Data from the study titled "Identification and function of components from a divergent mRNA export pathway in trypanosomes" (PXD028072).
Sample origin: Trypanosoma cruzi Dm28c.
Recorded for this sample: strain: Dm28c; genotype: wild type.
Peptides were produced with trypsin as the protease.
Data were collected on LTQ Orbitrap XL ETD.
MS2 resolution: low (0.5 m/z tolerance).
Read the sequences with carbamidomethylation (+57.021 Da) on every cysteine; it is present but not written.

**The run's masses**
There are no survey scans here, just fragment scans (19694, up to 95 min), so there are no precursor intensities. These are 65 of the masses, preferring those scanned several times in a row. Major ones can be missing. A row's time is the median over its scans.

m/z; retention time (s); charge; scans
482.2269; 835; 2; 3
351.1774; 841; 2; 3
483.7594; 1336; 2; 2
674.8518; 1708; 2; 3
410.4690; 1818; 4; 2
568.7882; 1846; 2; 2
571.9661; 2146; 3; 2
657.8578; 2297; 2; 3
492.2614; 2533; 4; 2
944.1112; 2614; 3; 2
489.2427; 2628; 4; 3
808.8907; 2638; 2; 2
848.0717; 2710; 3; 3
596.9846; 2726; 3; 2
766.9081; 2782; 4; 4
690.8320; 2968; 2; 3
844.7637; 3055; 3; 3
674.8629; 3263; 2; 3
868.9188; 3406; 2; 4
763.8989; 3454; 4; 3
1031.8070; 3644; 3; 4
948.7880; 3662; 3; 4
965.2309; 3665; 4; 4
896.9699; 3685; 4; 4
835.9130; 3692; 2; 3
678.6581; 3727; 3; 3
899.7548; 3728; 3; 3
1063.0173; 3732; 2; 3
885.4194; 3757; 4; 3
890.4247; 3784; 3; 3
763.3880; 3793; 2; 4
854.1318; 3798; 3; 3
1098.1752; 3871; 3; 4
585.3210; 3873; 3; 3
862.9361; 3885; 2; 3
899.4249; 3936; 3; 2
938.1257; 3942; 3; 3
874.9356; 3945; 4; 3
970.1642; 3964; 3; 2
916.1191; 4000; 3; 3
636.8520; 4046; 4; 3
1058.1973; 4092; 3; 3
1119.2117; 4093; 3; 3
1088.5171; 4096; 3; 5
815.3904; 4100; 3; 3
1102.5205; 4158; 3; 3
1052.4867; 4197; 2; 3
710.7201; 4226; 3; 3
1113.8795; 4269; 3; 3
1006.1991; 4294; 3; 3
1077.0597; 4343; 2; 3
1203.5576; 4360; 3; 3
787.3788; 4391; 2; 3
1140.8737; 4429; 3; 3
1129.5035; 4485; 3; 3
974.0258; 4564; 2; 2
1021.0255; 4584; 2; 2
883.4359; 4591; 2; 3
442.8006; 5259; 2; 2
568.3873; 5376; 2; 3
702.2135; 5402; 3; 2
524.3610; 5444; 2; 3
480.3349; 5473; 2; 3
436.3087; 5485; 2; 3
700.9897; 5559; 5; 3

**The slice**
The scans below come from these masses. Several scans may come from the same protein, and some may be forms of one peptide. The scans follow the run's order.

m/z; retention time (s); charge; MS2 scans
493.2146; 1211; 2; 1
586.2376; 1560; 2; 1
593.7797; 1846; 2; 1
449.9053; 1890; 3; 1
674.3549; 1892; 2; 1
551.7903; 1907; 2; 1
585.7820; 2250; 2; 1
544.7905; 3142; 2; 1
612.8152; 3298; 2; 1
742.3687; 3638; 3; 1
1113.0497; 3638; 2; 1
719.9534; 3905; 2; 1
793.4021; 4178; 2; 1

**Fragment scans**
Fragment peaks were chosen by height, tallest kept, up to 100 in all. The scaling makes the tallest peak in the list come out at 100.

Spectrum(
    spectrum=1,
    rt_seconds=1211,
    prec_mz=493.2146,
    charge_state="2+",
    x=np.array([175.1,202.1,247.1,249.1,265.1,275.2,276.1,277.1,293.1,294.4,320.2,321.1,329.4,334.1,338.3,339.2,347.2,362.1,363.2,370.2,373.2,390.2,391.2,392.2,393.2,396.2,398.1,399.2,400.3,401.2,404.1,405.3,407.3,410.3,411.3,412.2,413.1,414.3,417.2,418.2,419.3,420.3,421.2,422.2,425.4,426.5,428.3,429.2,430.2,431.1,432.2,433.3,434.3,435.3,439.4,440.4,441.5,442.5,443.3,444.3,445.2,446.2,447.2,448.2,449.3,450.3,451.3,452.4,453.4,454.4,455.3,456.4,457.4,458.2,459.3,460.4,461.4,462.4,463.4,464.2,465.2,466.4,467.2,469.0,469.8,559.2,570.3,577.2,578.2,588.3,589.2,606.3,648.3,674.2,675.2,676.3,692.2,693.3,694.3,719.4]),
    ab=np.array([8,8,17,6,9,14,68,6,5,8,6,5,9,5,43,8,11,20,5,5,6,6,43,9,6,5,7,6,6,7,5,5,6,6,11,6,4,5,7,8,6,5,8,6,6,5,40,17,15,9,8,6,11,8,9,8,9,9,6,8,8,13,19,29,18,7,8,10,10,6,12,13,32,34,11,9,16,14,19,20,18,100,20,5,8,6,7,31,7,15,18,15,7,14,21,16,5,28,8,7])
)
Sequence: EYSNTDTR (0.98)
Annotation:
y1	175.1
a2	265.1
b2-H2O	275.2
y2	276.1
b2	293.1
b3-H2O	362.1
b3-H2O iso1	363.2
y3-H2O	373.2
y3	391.2
y3 iso1	392.2
b5-H2O	577.2
y5	606.3
b6-H2O	692.2
y6	693.3
y6 iso1	694.3

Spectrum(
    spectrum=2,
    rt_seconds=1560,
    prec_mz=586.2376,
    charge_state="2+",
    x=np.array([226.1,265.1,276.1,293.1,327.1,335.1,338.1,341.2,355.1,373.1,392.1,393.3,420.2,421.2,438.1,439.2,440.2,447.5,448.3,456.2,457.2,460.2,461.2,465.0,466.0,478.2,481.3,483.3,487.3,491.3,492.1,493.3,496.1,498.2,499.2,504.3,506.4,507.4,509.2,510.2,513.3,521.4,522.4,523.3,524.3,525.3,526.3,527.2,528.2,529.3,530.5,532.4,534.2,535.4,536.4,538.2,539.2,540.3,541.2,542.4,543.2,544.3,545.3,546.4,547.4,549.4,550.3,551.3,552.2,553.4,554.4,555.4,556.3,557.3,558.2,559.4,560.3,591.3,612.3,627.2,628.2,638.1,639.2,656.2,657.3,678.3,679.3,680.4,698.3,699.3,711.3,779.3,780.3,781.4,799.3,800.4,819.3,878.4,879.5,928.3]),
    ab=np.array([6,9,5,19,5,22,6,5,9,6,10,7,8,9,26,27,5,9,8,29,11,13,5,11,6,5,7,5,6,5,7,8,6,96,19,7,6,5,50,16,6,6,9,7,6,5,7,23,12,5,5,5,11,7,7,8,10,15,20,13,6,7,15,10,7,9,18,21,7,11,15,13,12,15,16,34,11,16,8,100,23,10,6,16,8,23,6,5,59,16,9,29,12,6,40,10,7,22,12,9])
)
Sequence: ENETAEYCR (0.99)
Annotation:
b2-H2O	226.1
y2	335.1
b3-H2O	355.1
b3	373.1
b4-H2O	456.2
b4-H2O iso1	457.2
y3	498.2
y3 iso1	499.2
b5-H2O	527.2
y4	627.2
y4 iso1	628.2
b6-H2O	656.2
y5	698.3
y5 iso1	699.3
y6	799.3
y6 iso1	800.4
b7-H2O	819.3
y7	928.3

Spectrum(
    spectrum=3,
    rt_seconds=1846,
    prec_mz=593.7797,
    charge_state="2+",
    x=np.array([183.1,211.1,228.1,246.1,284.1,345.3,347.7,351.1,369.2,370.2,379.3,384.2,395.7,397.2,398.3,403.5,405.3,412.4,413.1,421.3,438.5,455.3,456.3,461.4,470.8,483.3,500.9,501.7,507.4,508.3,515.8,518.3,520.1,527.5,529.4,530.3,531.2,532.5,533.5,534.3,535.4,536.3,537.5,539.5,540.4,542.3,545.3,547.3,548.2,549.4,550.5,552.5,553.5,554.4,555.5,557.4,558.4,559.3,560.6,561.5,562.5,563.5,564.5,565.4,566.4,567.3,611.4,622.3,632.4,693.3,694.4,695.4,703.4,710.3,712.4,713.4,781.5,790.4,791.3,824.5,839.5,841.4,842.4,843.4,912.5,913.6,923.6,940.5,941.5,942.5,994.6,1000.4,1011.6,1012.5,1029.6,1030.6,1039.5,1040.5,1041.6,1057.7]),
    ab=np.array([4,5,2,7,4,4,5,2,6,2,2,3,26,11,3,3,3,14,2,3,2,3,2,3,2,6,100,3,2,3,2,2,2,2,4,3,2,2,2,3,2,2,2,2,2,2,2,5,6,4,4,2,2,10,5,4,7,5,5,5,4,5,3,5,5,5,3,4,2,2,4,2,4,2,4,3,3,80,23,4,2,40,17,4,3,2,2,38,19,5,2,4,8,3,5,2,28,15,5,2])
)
Sequence: GEPLPANAM[+15.9949]DR (0.99)
Annotation:
b3	284.1
a4	369.2
b4-H2O	379.3
y7++	395.7
b4	397.2
b4 iso1	398.3
y9++	500.9
y4	508.3
b6-H2O	547.3
y5	622.3
y6	693.3
y7	790.4
y7 iso1	791.3
y9	1000.4

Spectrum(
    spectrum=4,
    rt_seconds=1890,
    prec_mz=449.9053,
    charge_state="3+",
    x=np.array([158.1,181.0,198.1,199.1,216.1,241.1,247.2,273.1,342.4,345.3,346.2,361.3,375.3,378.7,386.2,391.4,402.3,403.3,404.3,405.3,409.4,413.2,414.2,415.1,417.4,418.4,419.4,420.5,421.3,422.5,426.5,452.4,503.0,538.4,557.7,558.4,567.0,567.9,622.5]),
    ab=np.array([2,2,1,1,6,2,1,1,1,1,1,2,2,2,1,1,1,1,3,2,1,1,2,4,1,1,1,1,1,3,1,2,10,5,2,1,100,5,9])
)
Sequence: SQGATFGPVKAER (0.99)
Annotation:
y1-NH3	158.1
b2	216.1
y9++	503.0
y10++	538.4
y11++	567.0

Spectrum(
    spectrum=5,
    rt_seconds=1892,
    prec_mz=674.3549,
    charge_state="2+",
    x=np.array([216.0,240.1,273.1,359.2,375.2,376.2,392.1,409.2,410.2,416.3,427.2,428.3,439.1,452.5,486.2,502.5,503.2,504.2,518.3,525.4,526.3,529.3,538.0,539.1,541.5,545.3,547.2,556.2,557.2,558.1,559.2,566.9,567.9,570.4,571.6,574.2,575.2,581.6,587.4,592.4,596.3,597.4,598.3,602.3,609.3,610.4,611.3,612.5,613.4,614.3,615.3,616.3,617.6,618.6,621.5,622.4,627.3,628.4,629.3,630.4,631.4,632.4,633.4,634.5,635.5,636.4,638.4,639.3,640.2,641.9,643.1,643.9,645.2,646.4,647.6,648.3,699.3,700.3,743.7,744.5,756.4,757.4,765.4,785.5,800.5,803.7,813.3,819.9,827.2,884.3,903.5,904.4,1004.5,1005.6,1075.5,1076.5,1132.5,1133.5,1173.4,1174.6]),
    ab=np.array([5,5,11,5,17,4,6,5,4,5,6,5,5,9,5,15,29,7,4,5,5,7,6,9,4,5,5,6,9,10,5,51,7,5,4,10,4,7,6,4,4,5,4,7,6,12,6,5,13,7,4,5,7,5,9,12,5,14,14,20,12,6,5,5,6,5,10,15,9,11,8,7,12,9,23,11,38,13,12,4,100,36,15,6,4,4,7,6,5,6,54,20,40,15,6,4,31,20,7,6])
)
Sequence: SQGATFGPVKAER (0.99)
Annotation:
b2	216.0
b3	273.1
y3	375.2
y3 iso1	376.2
b5-H2O	427.2
y4-NH3	486.2
y4	503.2
y4 iso1	504.2
y11++	566.9
b6-H2O	574.2
y5	602.3
y6	699.3
y6 iso1	700.3
y7	756.4
y7 iso1	757.4
y8	903.5
y8 iso1	904.4
y9	1004.5
y9 iso1	1005.6
y10	1075.5
y10 iso1	1076.5
y11	1132.5
y11 iso1	1133.5
b12	1173.4
b12 iso1	1174.6

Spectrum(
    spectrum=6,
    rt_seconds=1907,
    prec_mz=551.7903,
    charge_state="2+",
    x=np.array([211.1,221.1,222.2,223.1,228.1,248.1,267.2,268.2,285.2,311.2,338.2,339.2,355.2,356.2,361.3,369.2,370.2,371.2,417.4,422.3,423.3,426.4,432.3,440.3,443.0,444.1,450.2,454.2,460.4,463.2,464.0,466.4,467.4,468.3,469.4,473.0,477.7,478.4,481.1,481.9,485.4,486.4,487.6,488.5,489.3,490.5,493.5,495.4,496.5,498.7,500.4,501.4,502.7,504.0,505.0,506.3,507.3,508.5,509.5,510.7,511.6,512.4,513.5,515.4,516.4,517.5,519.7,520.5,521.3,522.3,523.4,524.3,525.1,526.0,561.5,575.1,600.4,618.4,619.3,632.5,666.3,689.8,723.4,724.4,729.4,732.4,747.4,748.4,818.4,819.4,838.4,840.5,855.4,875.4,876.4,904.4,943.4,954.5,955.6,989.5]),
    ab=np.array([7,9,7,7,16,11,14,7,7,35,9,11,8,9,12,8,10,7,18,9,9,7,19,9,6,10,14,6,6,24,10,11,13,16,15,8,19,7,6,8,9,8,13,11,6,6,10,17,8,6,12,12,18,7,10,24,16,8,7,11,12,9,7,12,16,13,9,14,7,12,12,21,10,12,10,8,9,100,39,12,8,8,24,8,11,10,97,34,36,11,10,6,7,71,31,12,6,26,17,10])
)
Sequence: LNGAEGEALTK (0.99)
Annotation:
b2-NH3	211.1
b2	228.1
y2	248.1
b3-H2O	267.2
b3	285.2
b4-H2O	338.2
b4-NH3	339.2
b4	356.2
y3	361.3
y4	432.3
y10++	495.4
b6-H2O	524.3
y5	561.5
y6	618.4
y6 iso1	619.3
y7-H2O	729.4
y7	747.4
y7 iso1	748.4
y8	818.4
y8 iso1	819.4
b9	855.4
y9	875.4
y9 iso1	876.4
y10	989.5

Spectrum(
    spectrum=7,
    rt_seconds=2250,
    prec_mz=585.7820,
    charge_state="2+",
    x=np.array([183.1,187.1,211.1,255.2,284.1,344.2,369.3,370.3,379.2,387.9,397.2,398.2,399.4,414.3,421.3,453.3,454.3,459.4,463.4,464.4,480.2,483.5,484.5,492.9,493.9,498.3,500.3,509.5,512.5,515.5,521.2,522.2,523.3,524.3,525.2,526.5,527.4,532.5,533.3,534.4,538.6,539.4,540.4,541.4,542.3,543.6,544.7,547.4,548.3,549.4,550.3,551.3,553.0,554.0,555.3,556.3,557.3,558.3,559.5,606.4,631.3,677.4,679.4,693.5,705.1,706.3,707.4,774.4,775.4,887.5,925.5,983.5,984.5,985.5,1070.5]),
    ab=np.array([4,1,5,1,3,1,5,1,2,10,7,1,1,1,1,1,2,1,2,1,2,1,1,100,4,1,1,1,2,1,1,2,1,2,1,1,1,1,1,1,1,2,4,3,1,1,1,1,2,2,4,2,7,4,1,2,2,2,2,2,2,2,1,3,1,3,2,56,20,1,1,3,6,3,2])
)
Relative to scan 3, the neutral mass is about 16.00 Da lighter. Shared peaks include scan 3's b3 and b4. Moved by the same mass, divided by the ion's charge: that scan's y7 to 774.4, y7++ to 387.9, y9 to 984.5, y9++ to 492.9.
Sequence: GEPLPANAMDR (0.99)
Annotation:
b3	284.1
a4	369.3
y7++	387.9
b4	397.2
b4 iso1	398.2
y9++	492.9
y10++	557.3
y7	774.4
y7 iso1	775.4
y9	984.5
y9 iso1	985.5

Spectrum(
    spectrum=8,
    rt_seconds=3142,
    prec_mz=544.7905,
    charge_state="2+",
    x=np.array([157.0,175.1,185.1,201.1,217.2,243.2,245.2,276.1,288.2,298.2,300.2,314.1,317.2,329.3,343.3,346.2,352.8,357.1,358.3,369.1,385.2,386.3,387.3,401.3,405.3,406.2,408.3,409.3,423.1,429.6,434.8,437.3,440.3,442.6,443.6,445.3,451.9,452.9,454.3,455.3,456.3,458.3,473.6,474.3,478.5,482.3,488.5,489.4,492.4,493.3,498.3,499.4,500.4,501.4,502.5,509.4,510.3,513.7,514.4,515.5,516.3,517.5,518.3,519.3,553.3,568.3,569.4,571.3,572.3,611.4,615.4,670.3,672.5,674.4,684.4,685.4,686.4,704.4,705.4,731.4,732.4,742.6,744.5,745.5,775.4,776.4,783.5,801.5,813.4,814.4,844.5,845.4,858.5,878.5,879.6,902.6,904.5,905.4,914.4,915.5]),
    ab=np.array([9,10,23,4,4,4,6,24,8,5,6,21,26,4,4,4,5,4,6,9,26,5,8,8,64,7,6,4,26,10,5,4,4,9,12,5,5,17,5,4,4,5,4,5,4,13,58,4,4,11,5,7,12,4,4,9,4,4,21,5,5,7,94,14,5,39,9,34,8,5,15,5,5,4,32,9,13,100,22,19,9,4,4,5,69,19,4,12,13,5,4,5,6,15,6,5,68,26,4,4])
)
Sequence: ALEAWLETR (0.99)
Annotation:
y1-H2O or a2	157.0
y1	175.1
b2	185.1
y2	276.1
b3	314.1
b4	385.2
b4 iso1	386.3
y3	405.3
y3 iso1	406.2
y7++	452.9
y8++	509.4
y4	518.3
y4 iso1	519.3
b5-H2O	553.3
b5	571.3
b5 iso1	572.3
b6	684.4
b6 iso1	685.4
y5-H2O	686.4
y5	704.4
y5 iso1	705.4
y6	775.4
y6 iso1	776.4
b7	813.4
b7 iso1	814.4
y7	904.5
y7 iso1	905.4
b8	914.4

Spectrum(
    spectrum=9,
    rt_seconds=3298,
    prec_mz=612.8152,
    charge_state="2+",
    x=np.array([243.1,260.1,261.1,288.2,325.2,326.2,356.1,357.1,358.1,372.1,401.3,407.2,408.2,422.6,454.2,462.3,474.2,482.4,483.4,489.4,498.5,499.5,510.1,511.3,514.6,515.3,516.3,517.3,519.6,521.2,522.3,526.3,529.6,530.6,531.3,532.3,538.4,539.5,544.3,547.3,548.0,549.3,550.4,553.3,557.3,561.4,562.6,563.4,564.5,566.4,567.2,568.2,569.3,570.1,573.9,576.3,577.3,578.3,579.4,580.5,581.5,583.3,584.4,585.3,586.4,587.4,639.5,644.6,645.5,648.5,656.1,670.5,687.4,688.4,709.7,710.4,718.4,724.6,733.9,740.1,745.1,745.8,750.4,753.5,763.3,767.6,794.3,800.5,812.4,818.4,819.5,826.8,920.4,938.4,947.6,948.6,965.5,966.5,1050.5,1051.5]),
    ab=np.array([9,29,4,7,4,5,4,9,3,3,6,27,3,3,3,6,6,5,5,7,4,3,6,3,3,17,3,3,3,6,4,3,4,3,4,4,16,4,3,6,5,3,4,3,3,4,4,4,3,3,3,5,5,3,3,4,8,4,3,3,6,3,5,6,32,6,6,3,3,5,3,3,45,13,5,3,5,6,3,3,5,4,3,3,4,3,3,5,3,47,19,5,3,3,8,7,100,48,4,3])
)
Sequence: MQFMTANLIR (0.99)
Annotation:
b2-NH3	243.1
b2	260.1
y2	288.2
y3	401.3
b3	407.2
b3 iso1	408.2
y4	515.3
y4 iso1	516.3
b4-NH3	521.2
y9-H2O++ or b4	538.4
y5	586.4
y5 iso1	587.4
y6	687.4
y6 iso1	688.4
b6	710.4
y7-H2O	800.5
y7	818.4
y7 iso1	819.5
b8-NH3	920.4
y8-H2O	947.6
y8	965.5
y8 iso1	966.5
b9	1050.5
b9 iso1	1051.5

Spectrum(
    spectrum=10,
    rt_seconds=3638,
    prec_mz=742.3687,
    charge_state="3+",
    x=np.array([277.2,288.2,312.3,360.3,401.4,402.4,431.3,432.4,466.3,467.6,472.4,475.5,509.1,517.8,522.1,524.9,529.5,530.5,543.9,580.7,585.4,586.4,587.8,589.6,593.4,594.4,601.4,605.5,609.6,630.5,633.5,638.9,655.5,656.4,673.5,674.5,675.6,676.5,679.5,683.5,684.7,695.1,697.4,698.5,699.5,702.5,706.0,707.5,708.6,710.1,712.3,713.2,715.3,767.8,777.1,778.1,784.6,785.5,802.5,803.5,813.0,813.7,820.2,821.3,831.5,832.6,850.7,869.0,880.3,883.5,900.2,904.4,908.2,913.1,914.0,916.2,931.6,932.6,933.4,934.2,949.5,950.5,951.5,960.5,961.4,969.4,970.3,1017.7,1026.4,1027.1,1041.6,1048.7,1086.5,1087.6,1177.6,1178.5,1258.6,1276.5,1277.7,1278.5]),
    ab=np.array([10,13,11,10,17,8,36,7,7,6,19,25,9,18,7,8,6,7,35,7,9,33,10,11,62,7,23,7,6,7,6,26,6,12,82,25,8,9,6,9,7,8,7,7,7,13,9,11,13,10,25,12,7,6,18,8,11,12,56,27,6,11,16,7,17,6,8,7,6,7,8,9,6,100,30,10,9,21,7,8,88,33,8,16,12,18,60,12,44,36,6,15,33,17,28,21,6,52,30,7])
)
Sequence: YPVLQTEEGCVFESNAILR (0.99)
Annotation:
y2	288.2
b3	360.3
y3	401.4
y4	472.4
y8++	475.5
y9++	524.9
y5	586.4
b10++	589.6
b5	601.4
y11++	633.5
b11++	638.9
y6-H2O	655.5
y6-NH3	656.4
y6	673.5
b6	702.5
b12++	712.3
b13++	777.1
y7	802.5
y14++	813.0
b7	831.5
b7 iso1	832.6
b16++	913.1
y8-NH3 or a8	932.6
y8	949.5
y8 iso1	950.5
b8	960.5
b18++	1026.4
y9	1048.7
b10	1177.6
b10 iso1	1178.5
b11-H2O	1258.6
b11	1276.5
b11 iso1	1277.7

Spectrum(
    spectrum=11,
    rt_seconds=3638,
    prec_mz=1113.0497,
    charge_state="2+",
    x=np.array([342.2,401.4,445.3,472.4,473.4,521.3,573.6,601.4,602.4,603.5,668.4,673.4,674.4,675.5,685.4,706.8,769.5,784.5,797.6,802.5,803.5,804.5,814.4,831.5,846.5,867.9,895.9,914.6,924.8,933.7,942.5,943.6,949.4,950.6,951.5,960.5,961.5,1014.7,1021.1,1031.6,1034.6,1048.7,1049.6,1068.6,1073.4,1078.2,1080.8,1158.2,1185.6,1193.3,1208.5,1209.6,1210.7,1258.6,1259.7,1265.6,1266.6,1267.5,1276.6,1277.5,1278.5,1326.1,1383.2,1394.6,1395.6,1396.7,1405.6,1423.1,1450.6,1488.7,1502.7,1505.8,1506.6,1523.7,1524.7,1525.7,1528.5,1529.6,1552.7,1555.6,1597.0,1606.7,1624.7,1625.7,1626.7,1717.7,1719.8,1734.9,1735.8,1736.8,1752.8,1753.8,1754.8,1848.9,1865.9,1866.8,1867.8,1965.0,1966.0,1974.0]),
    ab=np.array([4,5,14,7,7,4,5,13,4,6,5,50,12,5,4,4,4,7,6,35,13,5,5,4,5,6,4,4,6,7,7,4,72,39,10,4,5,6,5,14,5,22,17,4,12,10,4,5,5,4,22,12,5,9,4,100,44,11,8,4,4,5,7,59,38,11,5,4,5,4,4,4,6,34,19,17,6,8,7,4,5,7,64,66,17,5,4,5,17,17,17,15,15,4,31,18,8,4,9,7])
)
The same neutral mass as scan 10, in a different charge state and at about the same time. The peaks in common include scan 10's b8, b11, y3, y4, y6, y7, y8 and y9.
Sequence: YPVLQTEEGCVFESNAILR (0.99)
Annotation:
b3-H2O	342.2
y3	401.4
a4	445.3
y4	472.4
b4	473.4
b5	601.4
b5 iso1	602.4
y6	673.4
y6 iso1	674.4
b6-NH3	685.4
y7-H2O	784.5
y7	802.5
y7 iso1	803.5
b7-NH3	814.4
b7	831.5
b8-H2O	942.5
y8	949.4
y8 iso1	950.6
b8	960.5
y18++ or y9-NH3	1031.6
y9	1048.7
y9 iso1	1049.6
y10	1208.5
y10 iso1	1209.6
b11-H2O	1258.6
y11	1265.6
y11 iso1	1266.6
b11	1276.6
b11 iso1	1277.5
y12	1394.6
y12 iso1	1395.6
b12-H2O	1405.6
y13-H2O	1505.8
y13	1523.7
y13 iso1	1524.7
b13	1552.7
y14-H2O	1606.7
y14	1624.7
y14 iso1	1625.7
y15-H2O	1734.9
y15-NH3 or b15-H2O	1735.8
y15	1752.8
y16-NH3	1848.9
y16	1865.9
y16 iso1	1866.8
y17	1965.0

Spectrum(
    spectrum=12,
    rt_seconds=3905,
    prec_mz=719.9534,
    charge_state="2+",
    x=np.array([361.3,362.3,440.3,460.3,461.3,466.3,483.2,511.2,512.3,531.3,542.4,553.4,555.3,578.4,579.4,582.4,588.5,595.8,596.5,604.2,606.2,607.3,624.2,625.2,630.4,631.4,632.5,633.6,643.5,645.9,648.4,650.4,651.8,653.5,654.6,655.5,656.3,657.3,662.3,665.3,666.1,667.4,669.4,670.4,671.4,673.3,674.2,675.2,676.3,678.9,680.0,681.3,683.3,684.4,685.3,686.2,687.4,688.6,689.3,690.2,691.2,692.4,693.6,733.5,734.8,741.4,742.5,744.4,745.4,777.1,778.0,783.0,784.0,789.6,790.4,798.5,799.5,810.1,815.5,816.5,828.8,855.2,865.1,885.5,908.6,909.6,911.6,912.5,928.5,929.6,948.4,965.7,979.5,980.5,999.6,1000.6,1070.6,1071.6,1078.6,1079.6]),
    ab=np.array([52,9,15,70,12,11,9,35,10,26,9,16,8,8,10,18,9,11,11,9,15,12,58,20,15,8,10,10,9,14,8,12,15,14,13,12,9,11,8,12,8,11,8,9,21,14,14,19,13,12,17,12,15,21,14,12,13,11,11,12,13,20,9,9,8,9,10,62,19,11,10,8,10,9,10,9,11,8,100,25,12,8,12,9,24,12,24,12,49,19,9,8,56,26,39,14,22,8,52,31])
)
Sequence: LLAAAALANVAVTLK (0.99)
Annotation:
y3	361.3
y3 iso1	362.3
b5	440.3
y4	460.3
y4 iso1	461.3
a6	483.2
b6	511.2
b6 iso1	512.3
y5	531.3
y6	630.4
y6 iso1	631.4
y7	744.4
y7 iso1	745.4
y8	815.5
y8 iso1	816.5
b10	908.6
b10 iso1	909.6
y9	928.5
y9 iso1	929.6
b11	979.5
b11 iso1	980.5
y10	999.6
y10 iso1	1000.6
y11	1070.6
y11 iso1	1071.6
b12	1078.6
b12 iso1	1079.6

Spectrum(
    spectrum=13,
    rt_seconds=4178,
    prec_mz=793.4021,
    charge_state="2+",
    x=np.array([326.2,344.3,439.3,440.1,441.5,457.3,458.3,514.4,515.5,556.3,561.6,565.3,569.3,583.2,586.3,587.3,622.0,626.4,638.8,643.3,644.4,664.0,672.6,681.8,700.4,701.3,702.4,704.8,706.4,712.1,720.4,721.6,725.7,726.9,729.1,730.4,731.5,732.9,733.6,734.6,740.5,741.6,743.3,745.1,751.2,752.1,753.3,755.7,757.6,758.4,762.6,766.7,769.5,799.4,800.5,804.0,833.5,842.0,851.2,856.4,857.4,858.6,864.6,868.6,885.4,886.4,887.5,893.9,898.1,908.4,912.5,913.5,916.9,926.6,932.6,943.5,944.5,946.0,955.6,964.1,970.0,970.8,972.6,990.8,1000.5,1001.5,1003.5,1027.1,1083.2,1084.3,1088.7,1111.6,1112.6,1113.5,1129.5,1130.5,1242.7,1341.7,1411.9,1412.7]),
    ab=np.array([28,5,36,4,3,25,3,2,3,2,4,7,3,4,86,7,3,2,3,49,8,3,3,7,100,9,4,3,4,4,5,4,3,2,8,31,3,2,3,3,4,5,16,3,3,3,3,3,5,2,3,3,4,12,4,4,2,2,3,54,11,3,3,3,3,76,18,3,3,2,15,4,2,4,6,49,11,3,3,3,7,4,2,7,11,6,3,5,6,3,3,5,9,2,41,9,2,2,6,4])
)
Sequence: [+42.0106]-SLTLWSGVNPENAR (0.99)
Annotation:
b3-H2O	326.2
b3	344.3
b4-H2O	439.3
b4-H2O iso1	440.1
b4	457.3
b4 iso1	458.3
y5-NH3	569.3
y5	586.3
y5 iso1	587.3
b5	643.3
b5 iso1	644.4
y6	700.4
y6 iso1	701.3
b6	730.4
b6 iso1	731.5
y7	799.4
y7 iso1	800.5
y8	856.4
y8 iso1	857.4
b8-H2O	868.6
b8	886.4
b8 iso1	887.5
y9	943.5
y9 iso1	944.5
b9	1000.5
b9 iso1	1001.5
y10-H2O	1111.6
y10-NH3	1112.6
y10-NH3 iso1	1113.5
y10	1129.5
y10 iso1	1130.5
y11	1242.7

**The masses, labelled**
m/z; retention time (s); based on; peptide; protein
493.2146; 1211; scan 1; EYSNTDTR; Putative elongation factor 1-gamma (EF-1-gamma) (A0A2V2UY31)
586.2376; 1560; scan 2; ENETAEYCR; Putative elongation factor 1-gamma (EF-1-gamma) (A0A2V2UY31)
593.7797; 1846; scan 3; GEPLPANAM[+15.9949]DR; Putative elongation factor 1-gamma (EF-1-gamma) (A0A2V2UY31)
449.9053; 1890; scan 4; SQGATFGPVKAER; Putative elongation factor 1-gamma (EF-1-gamma) (A0A2V2UY31)
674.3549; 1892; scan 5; SQGATFGPVKAER; Putative elongation factor 1-gamma (EF-1-gamma) (A0A2V2UY31)
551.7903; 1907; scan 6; LNGAEGEALTK; Putative elongation factor 1-gamma (EF-1-gamma) (A0A2V2UY31)
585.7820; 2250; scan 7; GEPLPANAMDR; Putative elongation factor 1-gamma (EF-1-gamma) (A0A2V2UY31)
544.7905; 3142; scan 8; ALEAWLETR; Putative elongation factor 1-gamma (EF-1-gamma) (A0A2V2UY31)
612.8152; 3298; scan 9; MQFMTANLIR; Putative elongation factor 1-gamma (EF-1-gamma) (A0A2V2UY31)
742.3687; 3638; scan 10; YPVLQTEEGCVFESNAILR; Putative elongation factor 1-gamma (EF-1-gamma) (A0A2V2UY31)
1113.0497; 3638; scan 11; YPVLQTEEGCVFESNAILR; Putative elongation factor 1-gamma (EF-1-gamma) (A0A2V2UY31)
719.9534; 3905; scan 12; LLAAAALANVAVTLK; Putative elongation factor 1-gamma (EF-1-gamma) (A0A2V2UY31)
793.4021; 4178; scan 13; [+42.0106]-SLTLWSGVNPENAR; Putative elongation factor 1-gamma (EF-1-gamma) (A0A2V2UY31)

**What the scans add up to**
- Scans 1, 2, 3, 4, 5, 6, 7, 8, 9, 10, 11, 12 and 13: 10 peptides of Putative elongation factor 1-gamma (EF-1-gamma) (C3747_496g8, A0A2V2UY31). These scans cover residues 2-15, 19-33, 40-48, 56-74, 122-132, 139-147, 172-182, 206-218, 275-282 and 313-322 of its 411 residues.